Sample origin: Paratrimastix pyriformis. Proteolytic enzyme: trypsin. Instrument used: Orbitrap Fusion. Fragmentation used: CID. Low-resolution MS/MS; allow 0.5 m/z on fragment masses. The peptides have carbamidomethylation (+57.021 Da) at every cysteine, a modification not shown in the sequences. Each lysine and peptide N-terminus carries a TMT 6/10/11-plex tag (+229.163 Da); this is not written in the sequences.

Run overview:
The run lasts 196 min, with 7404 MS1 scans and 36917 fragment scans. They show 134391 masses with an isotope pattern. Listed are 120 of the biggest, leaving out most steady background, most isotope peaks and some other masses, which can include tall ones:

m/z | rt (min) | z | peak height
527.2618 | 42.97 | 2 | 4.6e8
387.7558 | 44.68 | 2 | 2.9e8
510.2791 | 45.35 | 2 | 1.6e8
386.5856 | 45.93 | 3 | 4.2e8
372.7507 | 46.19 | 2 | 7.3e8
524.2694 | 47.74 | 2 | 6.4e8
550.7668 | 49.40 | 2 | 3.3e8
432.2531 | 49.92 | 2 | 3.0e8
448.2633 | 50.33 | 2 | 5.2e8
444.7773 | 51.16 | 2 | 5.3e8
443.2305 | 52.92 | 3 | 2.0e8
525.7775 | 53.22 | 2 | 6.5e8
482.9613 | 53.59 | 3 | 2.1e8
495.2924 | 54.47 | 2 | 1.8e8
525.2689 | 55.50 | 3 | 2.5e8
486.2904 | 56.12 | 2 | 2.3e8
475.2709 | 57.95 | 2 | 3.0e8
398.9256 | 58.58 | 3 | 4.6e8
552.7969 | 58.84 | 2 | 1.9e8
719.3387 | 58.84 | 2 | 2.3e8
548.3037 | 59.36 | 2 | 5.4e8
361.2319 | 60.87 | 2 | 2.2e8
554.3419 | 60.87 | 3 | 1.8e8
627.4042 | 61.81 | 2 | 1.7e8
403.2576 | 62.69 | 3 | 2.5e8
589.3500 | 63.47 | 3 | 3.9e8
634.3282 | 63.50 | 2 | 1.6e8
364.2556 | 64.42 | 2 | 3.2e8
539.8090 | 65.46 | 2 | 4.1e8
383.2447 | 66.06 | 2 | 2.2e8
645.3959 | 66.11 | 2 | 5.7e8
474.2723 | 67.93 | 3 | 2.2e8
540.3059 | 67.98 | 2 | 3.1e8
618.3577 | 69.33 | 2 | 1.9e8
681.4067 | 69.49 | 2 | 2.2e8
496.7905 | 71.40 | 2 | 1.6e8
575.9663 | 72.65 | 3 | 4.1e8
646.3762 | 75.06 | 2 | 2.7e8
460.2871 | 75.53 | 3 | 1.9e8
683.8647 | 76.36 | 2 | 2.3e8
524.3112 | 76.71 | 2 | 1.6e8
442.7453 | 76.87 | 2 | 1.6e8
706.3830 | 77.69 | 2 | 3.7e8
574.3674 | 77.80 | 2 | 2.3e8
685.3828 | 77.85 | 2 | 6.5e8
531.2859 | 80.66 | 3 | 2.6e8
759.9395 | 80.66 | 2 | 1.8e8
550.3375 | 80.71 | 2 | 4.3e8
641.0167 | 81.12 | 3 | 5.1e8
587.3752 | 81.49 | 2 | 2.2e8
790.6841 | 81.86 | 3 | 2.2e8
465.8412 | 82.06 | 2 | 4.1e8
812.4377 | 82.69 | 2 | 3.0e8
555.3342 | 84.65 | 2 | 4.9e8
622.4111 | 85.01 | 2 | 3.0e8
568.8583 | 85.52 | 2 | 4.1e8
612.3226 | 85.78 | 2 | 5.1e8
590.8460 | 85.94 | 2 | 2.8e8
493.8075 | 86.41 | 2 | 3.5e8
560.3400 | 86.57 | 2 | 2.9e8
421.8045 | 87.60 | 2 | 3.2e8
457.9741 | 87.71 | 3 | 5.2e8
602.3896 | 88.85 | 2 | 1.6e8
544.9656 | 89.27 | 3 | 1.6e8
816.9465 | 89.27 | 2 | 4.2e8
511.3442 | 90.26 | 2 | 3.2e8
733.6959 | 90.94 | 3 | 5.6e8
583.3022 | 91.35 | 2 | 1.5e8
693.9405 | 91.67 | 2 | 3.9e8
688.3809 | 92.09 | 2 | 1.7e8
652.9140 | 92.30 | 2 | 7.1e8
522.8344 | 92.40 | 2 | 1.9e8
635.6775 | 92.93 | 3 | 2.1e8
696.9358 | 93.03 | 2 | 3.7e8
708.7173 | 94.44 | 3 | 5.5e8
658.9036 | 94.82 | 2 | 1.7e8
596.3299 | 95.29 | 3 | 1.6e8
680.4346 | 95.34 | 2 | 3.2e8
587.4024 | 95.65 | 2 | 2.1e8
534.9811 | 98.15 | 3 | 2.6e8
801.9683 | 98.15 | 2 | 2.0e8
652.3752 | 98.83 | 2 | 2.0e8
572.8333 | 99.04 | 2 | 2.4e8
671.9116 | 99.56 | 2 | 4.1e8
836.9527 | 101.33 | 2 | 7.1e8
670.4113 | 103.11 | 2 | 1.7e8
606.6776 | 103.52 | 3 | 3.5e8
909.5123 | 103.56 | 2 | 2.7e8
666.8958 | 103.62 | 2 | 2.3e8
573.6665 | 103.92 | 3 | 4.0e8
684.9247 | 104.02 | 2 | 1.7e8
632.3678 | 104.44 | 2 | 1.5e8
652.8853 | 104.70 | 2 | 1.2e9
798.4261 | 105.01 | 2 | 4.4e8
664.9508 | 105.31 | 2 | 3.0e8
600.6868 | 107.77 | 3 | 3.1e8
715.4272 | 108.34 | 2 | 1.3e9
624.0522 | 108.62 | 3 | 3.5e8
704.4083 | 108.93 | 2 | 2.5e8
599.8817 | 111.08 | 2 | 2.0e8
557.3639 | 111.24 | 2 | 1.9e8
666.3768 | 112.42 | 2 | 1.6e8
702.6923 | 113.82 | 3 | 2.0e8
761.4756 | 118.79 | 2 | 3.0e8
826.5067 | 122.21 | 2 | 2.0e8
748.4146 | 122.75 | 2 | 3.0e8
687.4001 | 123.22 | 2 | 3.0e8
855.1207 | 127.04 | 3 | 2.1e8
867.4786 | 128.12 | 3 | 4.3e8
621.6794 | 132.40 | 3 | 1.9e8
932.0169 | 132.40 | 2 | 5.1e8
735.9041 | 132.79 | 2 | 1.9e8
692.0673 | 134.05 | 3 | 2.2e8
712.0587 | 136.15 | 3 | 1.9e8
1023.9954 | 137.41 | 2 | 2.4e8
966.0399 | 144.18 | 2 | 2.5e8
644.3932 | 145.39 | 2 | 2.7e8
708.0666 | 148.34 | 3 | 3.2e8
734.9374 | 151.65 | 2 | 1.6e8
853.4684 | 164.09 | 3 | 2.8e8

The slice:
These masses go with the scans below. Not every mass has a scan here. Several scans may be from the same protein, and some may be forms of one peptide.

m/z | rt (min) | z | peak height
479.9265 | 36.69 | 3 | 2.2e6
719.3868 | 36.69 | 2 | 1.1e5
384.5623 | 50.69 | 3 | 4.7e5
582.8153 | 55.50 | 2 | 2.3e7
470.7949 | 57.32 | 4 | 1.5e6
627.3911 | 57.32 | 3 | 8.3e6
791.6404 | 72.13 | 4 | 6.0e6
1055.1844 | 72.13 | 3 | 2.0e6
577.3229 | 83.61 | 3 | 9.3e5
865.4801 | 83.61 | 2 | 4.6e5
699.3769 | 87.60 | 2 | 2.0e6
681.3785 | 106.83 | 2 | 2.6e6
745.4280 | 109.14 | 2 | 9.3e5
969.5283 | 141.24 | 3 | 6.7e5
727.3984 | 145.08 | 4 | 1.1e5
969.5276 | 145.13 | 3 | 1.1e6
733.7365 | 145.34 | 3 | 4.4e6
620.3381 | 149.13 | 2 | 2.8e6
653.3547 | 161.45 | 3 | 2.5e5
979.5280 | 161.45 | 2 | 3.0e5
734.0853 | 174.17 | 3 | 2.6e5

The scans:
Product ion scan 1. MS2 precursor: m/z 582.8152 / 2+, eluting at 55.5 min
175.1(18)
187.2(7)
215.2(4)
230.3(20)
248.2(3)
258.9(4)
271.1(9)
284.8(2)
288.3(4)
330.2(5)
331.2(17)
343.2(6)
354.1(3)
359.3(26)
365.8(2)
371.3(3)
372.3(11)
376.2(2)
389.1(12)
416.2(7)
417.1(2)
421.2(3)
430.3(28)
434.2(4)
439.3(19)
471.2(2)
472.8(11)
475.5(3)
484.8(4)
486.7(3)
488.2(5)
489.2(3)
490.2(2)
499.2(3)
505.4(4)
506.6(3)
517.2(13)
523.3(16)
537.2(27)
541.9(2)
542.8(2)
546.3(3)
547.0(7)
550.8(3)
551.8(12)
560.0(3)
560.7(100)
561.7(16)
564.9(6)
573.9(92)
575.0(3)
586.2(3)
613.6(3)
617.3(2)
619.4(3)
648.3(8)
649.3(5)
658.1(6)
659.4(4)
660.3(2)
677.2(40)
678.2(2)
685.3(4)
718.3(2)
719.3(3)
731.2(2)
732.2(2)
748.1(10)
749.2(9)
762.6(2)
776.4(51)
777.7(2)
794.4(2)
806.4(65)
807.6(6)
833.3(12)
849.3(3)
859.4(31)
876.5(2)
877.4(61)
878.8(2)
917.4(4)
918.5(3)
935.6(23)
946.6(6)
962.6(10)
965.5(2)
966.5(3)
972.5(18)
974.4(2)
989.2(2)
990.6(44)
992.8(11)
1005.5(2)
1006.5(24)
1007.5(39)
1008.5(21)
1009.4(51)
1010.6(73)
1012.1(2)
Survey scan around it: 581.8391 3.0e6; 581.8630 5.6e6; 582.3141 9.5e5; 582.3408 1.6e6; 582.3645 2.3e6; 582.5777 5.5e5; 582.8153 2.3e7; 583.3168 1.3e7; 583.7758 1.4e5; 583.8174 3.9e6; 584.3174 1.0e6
Best candidate: EGTCVTLR - 99%
Marked peaks: 175.1 y1 | 288.3 y2 | 488.2 y4 | 648.3 y5 | 806.4 y7 | 359.3 b1 | 416.2 b2 | 517.2 b3 | 677.2 b4 | 776.4 b5 | 877.4 b6 | 990.6 b7 | 271.1 y2-NH3 | 372.3 y3-NH3 | 499.2 b3-H2O | 659.4 b4-H2O | 859.4 b6-H2O | 972.5 b7-H2O | 331.2 a1 | 573.9 p-H2O 2+ | 417.1 b2 isotope | 678.2 b4 isotope | 807.6 y7 isotope

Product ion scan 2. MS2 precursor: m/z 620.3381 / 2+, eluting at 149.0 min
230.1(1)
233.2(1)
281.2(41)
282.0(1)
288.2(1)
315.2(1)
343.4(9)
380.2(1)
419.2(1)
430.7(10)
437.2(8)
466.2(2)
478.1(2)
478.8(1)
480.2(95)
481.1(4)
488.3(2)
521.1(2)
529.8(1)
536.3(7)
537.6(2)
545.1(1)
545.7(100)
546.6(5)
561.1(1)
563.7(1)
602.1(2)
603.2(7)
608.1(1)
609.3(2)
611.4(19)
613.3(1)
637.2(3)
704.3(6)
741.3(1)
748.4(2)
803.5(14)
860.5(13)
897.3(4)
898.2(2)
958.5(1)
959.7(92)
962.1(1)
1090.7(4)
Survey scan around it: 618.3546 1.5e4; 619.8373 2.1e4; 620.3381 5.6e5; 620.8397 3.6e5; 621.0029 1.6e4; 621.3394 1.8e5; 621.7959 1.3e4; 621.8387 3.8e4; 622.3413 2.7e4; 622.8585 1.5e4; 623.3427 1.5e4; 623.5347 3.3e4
Best candidate: IPYTVGVMM - 99%
Marked peaks: 281.2 y2 | 437.2 y4 | 536.3 y5 | 637.2 y6 | 897.3 y8 | 343.4 b1 | 603.2 b3 | 704.3 b4 | 803.5 b5 | 860.5 b6 | 959.7 b7 | 1090.7 b8 | 611.4 p-H2O 2+ | 898.2 y8 isotope

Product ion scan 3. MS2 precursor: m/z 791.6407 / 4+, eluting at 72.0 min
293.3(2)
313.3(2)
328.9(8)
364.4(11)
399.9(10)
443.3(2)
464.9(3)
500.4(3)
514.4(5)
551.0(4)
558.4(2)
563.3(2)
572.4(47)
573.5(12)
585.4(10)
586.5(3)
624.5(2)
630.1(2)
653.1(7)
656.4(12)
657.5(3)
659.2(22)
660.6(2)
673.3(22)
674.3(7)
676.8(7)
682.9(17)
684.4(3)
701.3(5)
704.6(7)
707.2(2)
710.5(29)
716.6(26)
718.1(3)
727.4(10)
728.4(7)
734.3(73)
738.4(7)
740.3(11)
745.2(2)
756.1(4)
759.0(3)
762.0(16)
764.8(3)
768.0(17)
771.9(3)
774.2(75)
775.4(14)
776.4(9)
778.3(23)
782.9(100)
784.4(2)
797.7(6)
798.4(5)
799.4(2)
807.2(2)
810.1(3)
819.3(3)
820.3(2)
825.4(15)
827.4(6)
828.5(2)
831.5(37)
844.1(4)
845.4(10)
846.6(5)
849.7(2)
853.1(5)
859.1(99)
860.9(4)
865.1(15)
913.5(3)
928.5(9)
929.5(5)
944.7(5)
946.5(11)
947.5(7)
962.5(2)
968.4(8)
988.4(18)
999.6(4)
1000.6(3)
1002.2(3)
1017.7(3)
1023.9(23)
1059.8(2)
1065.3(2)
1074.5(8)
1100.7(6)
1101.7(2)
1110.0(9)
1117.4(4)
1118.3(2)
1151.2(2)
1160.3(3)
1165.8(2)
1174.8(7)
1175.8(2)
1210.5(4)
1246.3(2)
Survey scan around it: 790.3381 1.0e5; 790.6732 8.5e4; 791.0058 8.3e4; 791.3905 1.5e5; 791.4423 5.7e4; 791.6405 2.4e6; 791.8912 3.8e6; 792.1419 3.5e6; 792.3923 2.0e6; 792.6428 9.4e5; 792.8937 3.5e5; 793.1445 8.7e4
Best candidate: AAAAAAAADDDDDDEKATATATTPAAASR - 99%
Marked peaks: 572.4 y6 | 673.3 y7 | 845.4 y9 | 946.5 y10 | 774.2 y14 2+ | 514.4 b4 | 585.4 b5 | 656.4 b6 | 727.4 b7 | 364.4 b7 2+ | 399.9 b8 2+ | 913.5 b9 | 988.4 b16 2+ | 1023.9 b17 2+ | 1074.5 b18 2+ | 1110.0 b19 2+ | 827.4 y9-H2O | 928.5 y10-H2O | 999.6 y11-H2O | 573.5 y6 isotope | 586.5 b5 isotope | 657.5 b6 isotope | 674.3 y7 isotope | 846.6 y9 isotope | 947.5 y10 isotope | 1000.6 y11-H2O isotope

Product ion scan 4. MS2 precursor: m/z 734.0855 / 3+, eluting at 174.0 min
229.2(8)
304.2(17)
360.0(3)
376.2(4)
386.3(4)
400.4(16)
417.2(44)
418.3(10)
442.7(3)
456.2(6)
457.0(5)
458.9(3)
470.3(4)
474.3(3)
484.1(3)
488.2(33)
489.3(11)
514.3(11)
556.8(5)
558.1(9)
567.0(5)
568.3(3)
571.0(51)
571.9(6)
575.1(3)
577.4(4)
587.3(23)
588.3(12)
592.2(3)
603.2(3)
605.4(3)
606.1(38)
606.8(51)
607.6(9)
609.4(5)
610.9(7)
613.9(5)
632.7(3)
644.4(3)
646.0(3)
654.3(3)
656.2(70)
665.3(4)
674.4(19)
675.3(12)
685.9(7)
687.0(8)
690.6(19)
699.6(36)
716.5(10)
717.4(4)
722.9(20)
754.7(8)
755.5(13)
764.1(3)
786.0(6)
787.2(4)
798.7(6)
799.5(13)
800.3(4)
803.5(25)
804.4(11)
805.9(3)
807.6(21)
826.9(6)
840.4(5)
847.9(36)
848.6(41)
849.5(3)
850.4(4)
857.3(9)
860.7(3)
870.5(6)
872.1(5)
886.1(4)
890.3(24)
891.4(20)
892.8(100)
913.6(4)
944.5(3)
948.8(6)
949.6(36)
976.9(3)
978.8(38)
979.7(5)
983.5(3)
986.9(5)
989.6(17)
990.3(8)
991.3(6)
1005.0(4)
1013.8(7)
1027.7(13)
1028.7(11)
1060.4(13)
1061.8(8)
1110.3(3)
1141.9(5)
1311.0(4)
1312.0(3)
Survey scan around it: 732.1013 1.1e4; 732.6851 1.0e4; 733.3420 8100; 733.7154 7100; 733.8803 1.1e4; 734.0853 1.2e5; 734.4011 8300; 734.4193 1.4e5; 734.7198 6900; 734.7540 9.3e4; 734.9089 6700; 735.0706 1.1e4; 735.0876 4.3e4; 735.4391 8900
Best candidate: TVQQIIDIAVSESVALER - 99%
Marked peaks: 304.2 y2 | 417.2 y3 | 488.2 y4 | 674.4 y6 | 803.5 y7 | 890.3 y8 | 989.6 y9 | 1060.4 y10 | 886.1 y16 2+ | 799.5 b5 | 1027.7 b7 | 514.3 b7 2+ | 571.0 b8 2+ | 606.8 b9 2+ | 656.2 b10 2+ | 699.6 b11 2+ | 807.6 b13 2+ | 857.3 b14 2+ | 892.8 b15 2+ | 470.3 y4-H2O | 690.6 b11-H2O 2+ | 847.9 b14-H2O 2+ | 400.4 b5 2+ or y3-NH3 | 587.3 y5 or y11 2+ | 418.3 y3 isotope | 489.3 y4 isotope | 800.3 b5 isotope | 804.4 y7 isotope

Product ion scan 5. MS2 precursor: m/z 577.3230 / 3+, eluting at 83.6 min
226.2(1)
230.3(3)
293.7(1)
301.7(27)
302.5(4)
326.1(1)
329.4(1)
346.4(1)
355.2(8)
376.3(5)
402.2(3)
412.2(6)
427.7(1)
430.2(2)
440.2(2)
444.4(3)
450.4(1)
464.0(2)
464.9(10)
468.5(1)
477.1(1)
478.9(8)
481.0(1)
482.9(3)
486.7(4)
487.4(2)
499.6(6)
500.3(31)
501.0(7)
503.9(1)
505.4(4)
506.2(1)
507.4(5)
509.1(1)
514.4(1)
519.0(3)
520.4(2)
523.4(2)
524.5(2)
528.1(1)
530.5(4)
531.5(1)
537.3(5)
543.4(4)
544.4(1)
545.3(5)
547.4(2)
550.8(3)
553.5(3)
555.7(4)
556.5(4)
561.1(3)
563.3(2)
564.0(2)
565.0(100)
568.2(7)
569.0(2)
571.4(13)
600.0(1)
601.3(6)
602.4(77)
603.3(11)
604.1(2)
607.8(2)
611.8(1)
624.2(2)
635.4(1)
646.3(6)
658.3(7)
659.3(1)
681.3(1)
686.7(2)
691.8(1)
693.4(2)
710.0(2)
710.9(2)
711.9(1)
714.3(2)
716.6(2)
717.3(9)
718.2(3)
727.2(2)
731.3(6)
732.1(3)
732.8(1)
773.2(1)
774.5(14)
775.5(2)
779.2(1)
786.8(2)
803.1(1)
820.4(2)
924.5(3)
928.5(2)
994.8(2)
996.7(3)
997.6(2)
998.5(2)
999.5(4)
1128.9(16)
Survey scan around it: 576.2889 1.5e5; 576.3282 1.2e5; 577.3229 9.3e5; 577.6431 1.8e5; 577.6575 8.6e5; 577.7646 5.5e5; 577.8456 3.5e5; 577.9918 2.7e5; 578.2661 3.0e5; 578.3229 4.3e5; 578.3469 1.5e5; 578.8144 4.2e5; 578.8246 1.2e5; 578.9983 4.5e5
Best candidate: ATPFAGPGAEPEK - 99%
Marked peaks: 376.3 y1 | 505.4 y2 | 602.4 y3 | 301.7 y3 2+ | 731.3 y4 | 478.9 y7 2+ | 507.4 y8 2+ | 402.2 b2 | 646.3 b4 | 717.3 b5 | 774.5 b6 | 928.5 b8 | 464.9 b8 2+ | 999.5 b9 | 500.3 b9 2+ | 1128.9 b10 | 565.0 b10 2+ | 571.4 p-H2O 3+ | 506.2 y2 isotope | 603.3 y3 isotope | 718.2 b5 isotope | 775.5 b6 isotope

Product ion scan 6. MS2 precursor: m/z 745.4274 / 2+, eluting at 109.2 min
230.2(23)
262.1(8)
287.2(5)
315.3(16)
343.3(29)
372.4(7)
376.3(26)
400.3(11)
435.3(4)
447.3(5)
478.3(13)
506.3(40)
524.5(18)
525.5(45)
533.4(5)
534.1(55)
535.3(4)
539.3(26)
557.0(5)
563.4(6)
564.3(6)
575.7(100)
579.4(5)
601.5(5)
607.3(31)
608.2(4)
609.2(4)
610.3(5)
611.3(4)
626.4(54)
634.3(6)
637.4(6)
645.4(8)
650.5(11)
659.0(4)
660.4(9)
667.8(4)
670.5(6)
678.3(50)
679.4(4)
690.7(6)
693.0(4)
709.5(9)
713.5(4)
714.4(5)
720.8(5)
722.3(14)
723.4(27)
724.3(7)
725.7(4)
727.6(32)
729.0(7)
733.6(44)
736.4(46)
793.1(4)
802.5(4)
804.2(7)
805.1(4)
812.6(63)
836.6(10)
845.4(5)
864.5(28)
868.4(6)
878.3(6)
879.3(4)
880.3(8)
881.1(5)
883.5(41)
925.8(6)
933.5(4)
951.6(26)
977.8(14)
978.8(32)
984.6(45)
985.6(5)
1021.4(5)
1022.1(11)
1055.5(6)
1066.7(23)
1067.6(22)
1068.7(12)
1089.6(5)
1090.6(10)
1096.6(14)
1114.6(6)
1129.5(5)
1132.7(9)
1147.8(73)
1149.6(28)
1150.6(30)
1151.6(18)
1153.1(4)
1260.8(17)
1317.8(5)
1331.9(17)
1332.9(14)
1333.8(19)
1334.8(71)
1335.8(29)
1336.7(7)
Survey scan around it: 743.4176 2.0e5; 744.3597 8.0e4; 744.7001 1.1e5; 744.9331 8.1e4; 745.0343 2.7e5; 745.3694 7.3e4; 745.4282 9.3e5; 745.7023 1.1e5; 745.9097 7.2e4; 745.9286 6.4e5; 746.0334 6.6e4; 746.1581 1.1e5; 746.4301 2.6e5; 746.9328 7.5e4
Best candidate: LYTAWSYK - 99%
Marked peaks: 376.3 y1 | 539.3 y2 | 626.4 y3 | 812.6 y4 | 883.5 y5 | 984.6 y6 | 1147.8 y7 | 343.3 b1 | 506.3 b2 | 607.3 b3 | 678.3 b4 | 864.5 b5 | 951.6 b6 | 1114.6 b7 | 660.4 b4-H2O | 933.5 b6-H2O | 1096.6 b7-H2O | 315.3 a1 | 478.3 a2 | 579.4 a3 | 736.4 p-H2O 2+ | 608.2 b3 isotope | 679.4 b4 isotope | 985.6 y6 isotope

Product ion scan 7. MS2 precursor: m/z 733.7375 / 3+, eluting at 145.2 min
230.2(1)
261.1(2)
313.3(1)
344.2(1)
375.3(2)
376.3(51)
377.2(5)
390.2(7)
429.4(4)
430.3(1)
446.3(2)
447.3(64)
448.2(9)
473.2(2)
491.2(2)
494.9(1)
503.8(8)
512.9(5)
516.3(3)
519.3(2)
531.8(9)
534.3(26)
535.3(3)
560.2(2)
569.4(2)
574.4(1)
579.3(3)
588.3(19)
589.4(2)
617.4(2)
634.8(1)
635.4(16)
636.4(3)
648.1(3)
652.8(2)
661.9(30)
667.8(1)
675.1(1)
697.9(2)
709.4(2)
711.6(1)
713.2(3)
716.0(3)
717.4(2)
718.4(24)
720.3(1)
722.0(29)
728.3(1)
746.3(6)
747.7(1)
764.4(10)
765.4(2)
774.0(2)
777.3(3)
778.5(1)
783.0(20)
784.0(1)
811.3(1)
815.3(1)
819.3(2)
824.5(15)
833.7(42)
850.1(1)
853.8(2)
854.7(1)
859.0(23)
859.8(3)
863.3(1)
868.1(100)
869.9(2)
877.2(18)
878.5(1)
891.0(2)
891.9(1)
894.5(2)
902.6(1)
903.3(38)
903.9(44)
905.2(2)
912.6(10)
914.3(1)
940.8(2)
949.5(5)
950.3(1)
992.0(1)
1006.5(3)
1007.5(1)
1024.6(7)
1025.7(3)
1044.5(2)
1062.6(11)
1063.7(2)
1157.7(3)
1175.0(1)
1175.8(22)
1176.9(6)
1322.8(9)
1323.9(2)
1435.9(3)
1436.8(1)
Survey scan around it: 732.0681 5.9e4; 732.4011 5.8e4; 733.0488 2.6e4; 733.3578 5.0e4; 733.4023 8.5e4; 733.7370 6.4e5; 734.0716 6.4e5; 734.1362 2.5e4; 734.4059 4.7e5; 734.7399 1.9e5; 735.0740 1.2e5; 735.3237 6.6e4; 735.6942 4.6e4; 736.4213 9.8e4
Best candidate: unknown

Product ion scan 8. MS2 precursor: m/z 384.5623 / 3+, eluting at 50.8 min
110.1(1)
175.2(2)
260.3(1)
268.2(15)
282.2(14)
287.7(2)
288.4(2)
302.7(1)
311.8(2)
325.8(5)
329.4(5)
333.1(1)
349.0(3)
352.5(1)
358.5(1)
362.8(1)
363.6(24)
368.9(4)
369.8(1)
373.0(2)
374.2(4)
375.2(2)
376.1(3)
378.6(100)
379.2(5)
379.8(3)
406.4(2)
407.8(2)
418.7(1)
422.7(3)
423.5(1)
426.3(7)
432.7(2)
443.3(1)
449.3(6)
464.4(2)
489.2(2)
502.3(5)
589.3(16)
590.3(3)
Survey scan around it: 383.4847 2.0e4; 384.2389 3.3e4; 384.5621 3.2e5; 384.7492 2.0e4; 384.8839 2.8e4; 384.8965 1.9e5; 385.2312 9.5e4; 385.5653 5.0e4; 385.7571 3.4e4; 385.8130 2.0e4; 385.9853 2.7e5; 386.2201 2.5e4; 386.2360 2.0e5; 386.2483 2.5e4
Best candidate: VPHSDVIR - 75%; else other - 25%
Marked peaks: 175.2 y1 | 502.3 y4 | 589.3 y5 | 363.6 y6 2+ | 329.4 b1 | 426.3 b2 | 282.2 b3 2+ | 325.8 b4 2+ | 432.7 b6 2+ | 378.6 p-H2O 3+ | 590.3 y5 isotope

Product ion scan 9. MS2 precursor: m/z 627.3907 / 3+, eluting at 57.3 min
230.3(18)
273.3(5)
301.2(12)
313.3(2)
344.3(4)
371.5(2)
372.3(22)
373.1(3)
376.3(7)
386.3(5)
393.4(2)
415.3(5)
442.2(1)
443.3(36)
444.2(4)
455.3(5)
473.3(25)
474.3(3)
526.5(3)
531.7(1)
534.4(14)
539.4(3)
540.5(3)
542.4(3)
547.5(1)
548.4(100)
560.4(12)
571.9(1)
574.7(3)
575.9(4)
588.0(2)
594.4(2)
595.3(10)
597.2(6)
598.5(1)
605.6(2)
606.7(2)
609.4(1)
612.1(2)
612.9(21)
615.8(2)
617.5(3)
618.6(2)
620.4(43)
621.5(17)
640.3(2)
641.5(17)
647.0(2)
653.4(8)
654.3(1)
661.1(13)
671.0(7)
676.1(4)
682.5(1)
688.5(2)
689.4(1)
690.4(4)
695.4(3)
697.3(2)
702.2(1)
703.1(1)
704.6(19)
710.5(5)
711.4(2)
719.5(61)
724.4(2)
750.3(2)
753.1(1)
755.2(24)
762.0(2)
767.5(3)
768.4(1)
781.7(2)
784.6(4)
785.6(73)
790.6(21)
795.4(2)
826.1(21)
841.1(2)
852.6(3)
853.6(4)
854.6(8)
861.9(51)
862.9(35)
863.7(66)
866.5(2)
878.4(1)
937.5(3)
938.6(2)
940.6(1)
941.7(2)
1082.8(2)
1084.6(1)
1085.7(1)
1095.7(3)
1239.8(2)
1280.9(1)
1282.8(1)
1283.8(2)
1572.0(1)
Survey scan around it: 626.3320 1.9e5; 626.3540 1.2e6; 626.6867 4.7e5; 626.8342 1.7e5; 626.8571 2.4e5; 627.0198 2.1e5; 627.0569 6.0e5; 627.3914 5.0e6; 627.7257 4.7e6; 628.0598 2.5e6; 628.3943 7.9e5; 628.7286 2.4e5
Best candidate: AAAPTPKPQSPK - 99%
Marked peaks: 376.3 y1 | 473.3 y2 | 560.4 y3 | 785.6 y5 | 393.4 y5 2+ | 1239.8 y7 | 620.4 y7 2+ | 671.0 y8 2+ | 719.5 y9 2+ | 755.2 y10 2+ | 790.6 y11 2+ | 301.2 b1 | 372.3 b2 | 443.3 b3 | 641.5 b5 | 1095.7 b7 | 548.4 b7 2+ | 597.2 b8 2+ | 661.1 b9 2+ | 704.6 b10 2+ | 455.3 y2-H2O | 542.4 y3-H2O | 767.5 y5-H2O | 539.4 b7-H2O 2+ | 695.4 b10-H2O 2+ | 273.3 a1 | 344.3 a2 | 415.3 a3 | 373.1 b2 isotope | 444.2 b3 isotope | 474.3 y2 isotope | 768.4 y5-H2O isotope

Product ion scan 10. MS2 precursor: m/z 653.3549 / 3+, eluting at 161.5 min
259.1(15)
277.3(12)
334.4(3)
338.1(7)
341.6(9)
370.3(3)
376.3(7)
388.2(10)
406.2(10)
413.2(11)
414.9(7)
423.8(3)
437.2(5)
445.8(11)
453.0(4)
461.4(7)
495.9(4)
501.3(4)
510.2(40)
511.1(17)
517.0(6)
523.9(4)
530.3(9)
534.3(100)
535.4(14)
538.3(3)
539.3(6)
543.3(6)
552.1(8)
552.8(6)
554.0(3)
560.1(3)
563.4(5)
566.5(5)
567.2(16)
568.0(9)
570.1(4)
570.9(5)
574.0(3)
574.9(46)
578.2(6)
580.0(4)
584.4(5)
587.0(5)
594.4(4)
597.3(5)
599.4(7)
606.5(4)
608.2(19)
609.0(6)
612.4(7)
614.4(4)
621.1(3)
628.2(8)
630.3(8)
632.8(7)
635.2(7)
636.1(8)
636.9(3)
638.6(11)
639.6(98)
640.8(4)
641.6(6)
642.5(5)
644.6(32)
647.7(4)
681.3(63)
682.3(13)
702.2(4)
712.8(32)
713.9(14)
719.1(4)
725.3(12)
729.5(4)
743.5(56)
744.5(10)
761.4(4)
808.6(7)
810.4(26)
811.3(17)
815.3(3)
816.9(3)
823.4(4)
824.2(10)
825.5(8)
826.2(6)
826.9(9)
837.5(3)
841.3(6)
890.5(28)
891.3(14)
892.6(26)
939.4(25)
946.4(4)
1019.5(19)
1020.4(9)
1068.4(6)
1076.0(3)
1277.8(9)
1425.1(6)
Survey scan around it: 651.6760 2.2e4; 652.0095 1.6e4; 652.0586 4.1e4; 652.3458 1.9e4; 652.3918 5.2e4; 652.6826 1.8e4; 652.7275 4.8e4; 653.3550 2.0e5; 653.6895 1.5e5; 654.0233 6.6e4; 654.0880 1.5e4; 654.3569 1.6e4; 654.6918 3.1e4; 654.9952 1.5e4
Best candidate: TVLSIFEEEFPVYR - 99%
Marked peaks: 338.1 y2 | 437.2 y3 | 534.3 y4 | 681.3 y5 | 810.4 y6 | 939.4 y7 | 1068.4 y8 | 608.2 y9 2+ | 543.3 b3 | 630.3 b4 | 743.5 b5 | 890.5 b6 | 445.8 b6 2+ | 1019.5 b7 | 510.2 b7 2+ | 574.9 b8 2+ | 1277.8 b9 | 639.6 b9 2+ | 712.8 b10 2+ | 761.4 b11 2+ | 892.6 b13 2+ | 612.4 b4-H2O | 535.4 y4 isotope | 682.3 y5 isotope | 744.5 b5 isotope | 811.3 y6 isotope | 891.3 b6 isotope | 1020.4 b7 isotope

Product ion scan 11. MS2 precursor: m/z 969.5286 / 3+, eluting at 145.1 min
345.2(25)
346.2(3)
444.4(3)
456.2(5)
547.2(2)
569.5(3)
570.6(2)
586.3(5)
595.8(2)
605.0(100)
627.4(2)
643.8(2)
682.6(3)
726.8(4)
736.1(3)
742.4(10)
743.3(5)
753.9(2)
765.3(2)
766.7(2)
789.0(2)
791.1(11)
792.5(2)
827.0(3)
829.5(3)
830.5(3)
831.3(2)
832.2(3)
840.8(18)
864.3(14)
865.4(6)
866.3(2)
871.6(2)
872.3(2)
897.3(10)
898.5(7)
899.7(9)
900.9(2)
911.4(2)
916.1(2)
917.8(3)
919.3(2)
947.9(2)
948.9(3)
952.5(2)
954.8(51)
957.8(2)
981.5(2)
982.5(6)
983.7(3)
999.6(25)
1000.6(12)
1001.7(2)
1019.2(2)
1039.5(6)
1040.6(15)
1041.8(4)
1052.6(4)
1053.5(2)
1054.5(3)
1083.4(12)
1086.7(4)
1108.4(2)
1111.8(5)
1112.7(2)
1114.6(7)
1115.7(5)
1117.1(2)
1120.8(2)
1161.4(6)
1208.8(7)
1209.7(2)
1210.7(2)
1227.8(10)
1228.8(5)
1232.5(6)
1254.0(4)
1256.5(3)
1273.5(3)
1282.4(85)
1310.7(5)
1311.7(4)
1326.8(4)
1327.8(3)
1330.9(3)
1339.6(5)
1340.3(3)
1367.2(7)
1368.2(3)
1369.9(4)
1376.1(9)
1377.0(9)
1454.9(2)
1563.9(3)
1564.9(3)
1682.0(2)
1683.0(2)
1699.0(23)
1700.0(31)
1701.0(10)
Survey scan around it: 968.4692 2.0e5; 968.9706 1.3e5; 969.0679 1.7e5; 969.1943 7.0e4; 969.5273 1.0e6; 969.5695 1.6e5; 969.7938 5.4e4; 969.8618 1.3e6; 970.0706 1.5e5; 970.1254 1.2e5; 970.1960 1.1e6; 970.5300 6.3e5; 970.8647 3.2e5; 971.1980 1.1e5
Best candidate: N(deam)VYEKDPFQVLDQEGVGQLIR - 98%
Marked peaks: 742.4 y7 | 871.6 y8 | 999.6 y9 | 1114.6 y10 | 1227.8 y11 | 1326.8 y12 | 1454.9 y13 | 1699.0 y15 | 345.2 b1 | 444.4 b2 | 1208.8 b6 | 605.0 b6 2+ | 791.1 b9 2+ | 840.8 b10 2+ | 897.3 b11 2+ | 954.8 b12 2+ | 1083.4 b14 2+ | 1111.8 b15 2+ | 1161.4 b16 2+ | 1563.9 b9-NH3 | 743.3 y7 isotope | 1000.6 y9 isotope | 1115.7 y10 isotope | 1228.8 y11 isotope | 1327.8 y12 isotope | 1564.9 b9-NH3 isotope

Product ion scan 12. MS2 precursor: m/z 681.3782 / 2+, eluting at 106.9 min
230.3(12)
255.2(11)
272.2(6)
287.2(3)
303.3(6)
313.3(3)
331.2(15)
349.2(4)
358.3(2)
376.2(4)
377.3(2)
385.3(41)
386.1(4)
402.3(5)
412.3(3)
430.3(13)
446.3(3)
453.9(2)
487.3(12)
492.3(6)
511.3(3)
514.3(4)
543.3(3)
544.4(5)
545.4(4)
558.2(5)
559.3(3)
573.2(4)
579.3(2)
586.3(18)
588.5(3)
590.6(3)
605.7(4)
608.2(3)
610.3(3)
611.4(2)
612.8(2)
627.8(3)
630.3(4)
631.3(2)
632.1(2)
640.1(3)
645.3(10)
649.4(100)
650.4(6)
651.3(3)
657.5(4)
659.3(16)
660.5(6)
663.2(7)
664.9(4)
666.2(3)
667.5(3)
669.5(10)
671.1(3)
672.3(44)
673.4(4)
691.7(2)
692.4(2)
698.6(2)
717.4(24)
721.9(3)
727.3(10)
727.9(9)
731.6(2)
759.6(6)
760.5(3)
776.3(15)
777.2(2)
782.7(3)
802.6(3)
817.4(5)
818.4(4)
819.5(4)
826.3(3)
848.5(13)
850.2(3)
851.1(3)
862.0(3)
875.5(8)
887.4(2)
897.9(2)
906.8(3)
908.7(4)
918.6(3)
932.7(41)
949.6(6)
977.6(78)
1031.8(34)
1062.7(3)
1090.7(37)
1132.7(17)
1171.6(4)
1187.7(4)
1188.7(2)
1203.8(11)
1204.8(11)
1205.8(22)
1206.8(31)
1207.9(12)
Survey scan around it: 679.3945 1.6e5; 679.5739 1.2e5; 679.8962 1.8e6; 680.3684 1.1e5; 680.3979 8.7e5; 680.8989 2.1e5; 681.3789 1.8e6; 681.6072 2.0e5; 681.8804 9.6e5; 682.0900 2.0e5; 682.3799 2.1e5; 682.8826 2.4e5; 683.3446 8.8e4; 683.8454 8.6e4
Best candidate: TVGVMMELPR - 99%
Marked peaks: 272.2 y2 | 385.3 y3 | 514.3 y4 | 645.3 y5 | 776.3 y6 | 875.5 y7 | 932.7 y8 | 1031.8 y9 | 331.2 b1 | 430.3 b2 | 487.3 b3 | 586.3 b4 | 717.4 b5 | 848.5 b6 | 977.6 b7 | 1090.7 b8 | 1187.7 b9 | 255.2 y2-NH3 | 412.3 b2-H2O | 402.3 a2 | 672.3 p-H2O 2+ | 386.1 y3 isotope | 777.2 y6 isotope | 1188.7 b9 isotope

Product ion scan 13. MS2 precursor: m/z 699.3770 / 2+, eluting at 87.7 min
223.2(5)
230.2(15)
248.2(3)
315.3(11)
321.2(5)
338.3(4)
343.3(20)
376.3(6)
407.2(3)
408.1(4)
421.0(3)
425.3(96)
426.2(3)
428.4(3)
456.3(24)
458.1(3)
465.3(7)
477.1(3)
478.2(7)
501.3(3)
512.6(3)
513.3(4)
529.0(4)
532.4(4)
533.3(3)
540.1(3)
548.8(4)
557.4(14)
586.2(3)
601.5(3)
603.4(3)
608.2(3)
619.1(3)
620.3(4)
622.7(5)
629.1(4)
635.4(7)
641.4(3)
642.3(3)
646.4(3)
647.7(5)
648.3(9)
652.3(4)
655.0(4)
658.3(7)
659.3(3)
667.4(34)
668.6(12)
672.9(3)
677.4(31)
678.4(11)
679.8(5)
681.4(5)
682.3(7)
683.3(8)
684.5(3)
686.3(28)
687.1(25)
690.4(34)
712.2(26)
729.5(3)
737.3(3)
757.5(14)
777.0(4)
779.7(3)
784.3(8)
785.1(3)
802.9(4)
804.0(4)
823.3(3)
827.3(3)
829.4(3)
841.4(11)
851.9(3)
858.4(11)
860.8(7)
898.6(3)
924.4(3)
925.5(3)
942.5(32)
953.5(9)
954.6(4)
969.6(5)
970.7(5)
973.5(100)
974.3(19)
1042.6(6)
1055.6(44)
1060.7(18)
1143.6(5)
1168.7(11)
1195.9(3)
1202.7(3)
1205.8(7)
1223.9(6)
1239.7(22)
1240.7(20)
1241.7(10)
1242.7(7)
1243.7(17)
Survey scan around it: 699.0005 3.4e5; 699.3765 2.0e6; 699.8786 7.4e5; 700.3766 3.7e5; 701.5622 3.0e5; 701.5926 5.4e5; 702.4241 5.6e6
Best candidate: LLTEATDSYR - 99%
Marked peaks: 338.3 y2 | 425.3 y3 | 540.1 y4 | 641.4 y5 | 712.2 y6 | 841.4 y7 | 942.5 y8 | 1055.6 y9 | 343.3 b1 | 456.3 b2 | 557.4 b3 | 686.3 b4 | 757.5 b5 | 858.4 b6 | 973.5 b7 | 1060.7 b8 | 407.2 y3-H2O | 823.3 y7-H2O | 924.4 y8-H2O | 1042.6 b8-H2O | 315.3 a1 | 428.4 a2 | 690.4 p-H2O 2+ | 426.2 y3 isotope

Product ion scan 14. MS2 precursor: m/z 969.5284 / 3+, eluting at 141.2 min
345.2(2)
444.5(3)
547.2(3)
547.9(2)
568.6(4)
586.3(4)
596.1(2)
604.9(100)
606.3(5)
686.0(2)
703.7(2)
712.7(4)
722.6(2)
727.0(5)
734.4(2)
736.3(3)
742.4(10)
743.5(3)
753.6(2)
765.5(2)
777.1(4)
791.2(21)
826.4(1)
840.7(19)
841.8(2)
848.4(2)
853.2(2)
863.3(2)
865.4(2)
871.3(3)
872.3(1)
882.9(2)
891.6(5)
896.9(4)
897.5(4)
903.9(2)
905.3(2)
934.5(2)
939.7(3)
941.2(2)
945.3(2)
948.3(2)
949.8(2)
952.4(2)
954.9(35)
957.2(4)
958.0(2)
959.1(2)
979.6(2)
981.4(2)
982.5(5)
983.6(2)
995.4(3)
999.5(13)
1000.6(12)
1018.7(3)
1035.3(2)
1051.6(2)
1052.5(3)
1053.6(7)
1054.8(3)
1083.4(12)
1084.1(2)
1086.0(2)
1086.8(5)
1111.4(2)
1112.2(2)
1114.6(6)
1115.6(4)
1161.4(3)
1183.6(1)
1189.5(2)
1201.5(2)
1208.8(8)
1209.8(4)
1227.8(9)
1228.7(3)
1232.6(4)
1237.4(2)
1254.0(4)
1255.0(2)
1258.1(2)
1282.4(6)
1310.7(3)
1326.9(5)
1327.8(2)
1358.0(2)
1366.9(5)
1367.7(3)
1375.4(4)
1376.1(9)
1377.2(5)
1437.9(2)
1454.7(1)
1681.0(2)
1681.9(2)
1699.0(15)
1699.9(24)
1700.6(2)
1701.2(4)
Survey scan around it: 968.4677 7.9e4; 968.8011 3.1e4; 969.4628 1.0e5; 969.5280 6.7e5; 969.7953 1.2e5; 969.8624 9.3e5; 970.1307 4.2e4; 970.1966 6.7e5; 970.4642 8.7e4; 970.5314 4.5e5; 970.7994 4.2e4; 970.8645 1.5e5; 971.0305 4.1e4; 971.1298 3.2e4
Same precursor as scan 11, but 4 min earlier. Recurring here: scan 11's b14 2+, b16 2+, y7, y9, y10, y11, y12 and y15.
Best candidate: N(deam)VYEKDPFQVLDQEGVGQLIR - 90%
Marked peaks: 586.3 y5 | 742.4 y7 | 999.5 y9 | 1114.6 y10 | 1227.8 y11 | 1326.9 y12 | 1699.0 y15 | 444.5 b2 | 1208.8 b6 | 604.9 b6 2+ | 727.0 b8 2+ | 791.2 b9 2+ | 840.7 b10 2+ | 954.9 b12 2+ | 1018.7 b13 2+ | 1083.4 b14 2+ | 1161.4 b16 2+ | 1254.0 b18 2+ | 1366.9 b20 2+ | 743.5 y7 isotope | 1115.6 y10 isotope | 1209.8 b6 isotope | 1228.7 y11 isotope | 1327.8 y12 isotope

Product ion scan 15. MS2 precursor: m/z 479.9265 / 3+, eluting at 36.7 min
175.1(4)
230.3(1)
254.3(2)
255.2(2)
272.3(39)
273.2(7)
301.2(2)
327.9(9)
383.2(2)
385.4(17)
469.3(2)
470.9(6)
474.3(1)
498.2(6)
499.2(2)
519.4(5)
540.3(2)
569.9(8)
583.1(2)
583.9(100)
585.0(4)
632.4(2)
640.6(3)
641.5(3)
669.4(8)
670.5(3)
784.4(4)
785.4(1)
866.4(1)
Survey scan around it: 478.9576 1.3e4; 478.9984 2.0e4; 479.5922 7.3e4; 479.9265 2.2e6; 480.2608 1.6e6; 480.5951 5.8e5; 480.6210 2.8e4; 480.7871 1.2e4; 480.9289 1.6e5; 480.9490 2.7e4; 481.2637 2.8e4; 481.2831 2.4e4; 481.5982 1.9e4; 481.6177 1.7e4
Best candidate: APAAEDRPEPR - 99%
Marked peaks: 175.1 y1 | 272.3 y2 | 498.2 y4 | 327.9 y5 2+ | 385.4 y6 2+ | 301.2 b1 | 469.3 b3 | 540.3 b4 | 669.4 b5 | 784.4 b6 | 470.9 b7 2+ | 519.4 b8 2+ | 583.9 b9 2+ | 255.2 y2-NH3 | 499.2 y4 isotope | 670.5 b5 isotope | 785.4 b6 isotope

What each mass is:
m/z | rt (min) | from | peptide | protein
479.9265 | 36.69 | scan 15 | APAAEDRPEPR | Transmembrane protein (A0ABQ8UPY5)
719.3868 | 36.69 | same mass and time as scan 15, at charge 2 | APAAEDRPEPR | Transmembrane protein (A0ABQ8UPY5)
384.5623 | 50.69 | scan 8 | VPHSDVIR (uncertain) | RNA pseudouridine synthase 7 (A0ABQ8UN11), if the peptide is right
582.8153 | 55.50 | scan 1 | EGTCVTLR | Ribosomal protein L1 (A0ABQ8UA40)
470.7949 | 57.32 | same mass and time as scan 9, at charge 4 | AAAPTPKPQSPK | Ribosomal protein L1 (A0ABQ8UA40)
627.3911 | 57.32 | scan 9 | AAAPTPKPQSPK | Ribosomal protein L1 (A0ABQ8UA40)
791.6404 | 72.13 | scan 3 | AAAAAAAADDDDDDEKATATATTPAAASR | Ribosomal protein L1 (A0ABQ8UA40)
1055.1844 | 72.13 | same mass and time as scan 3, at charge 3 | AAAAAAAADDDDDDEKATATATTPAAASR | Ribosomal protein L1 (A0ABQ8UA40)
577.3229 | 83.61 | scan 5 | ATPFAGPGAEPEK | Transmembrane protein (A0ABQ8UPY5)
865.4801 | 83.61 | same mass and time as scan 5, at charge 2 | ATPFAGPGAEPEK | Transmembrane protein (A0ABQ8UPY5)
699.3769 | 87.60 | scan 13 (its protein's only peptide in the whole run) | LLTEATDSYR | Sey1/RHD3-like three-helix bundle domain-containing protein (A0ABQ8UDY4) (rests on one peptide)
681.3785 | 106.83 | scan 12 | TVGVMMELPR | PPDK
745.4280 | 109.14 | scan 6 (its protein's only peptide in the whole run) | LYTAWSYK | RNA helicase (A0ABQ8UGY0) (rests on one peptide)
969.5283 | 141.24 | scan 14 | N(deam)VYEKDPFQVLDQEGVGQLIR | PPDK
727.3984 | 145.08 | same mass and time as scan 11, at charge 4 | N(deam)VYEKDPFQVLDQEGVGQLIR | PPDK
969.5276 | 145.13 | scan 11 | N(deam)VYEKDPFQVLDQEGVGQLIR | PPDK
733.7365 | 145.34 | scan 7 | unknown | -
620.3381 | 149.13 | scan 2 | IPYTVGVMM | PPDK
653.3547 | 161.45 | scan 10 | TVLSIFEEEFPVYR | RNA pseudouridine synthase 7 (A0ABQ8UN11)
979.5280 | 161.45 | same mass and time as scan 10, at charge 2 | TVLSIFEEEFPVYR | RNA pseudouridine synthase 7 (A0ABQ8UN11)
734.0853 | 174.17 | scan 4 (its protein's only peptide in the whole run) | TVQQIIDIAVSESVALER | BtpA family membrane complex biogenesis protein (A0ABQ8UFZ8) (rests on one peptide)

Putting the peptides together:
- Scans 1, 3 and 9: 3 peptides of Ribosomal protein L1 (PAPYR_10299, A0ABQ8UA40). These scans cover residues 194-201, 295-323 and 498-509 of its 531 residues.
- Scans 2, 11, 12 and 14: 3 peptides of Pyruvate, phosphate dikinase (PPDK, A0SNX6). These scans cover residues 732-744 and 789-809 of its 878 residues.
- Scans 5 and 15: 2 peptides of Transmembrane protein (PAPYR_3156, A0ABQ8UPY5). These scans cover residues 137-160 of its 183 residues.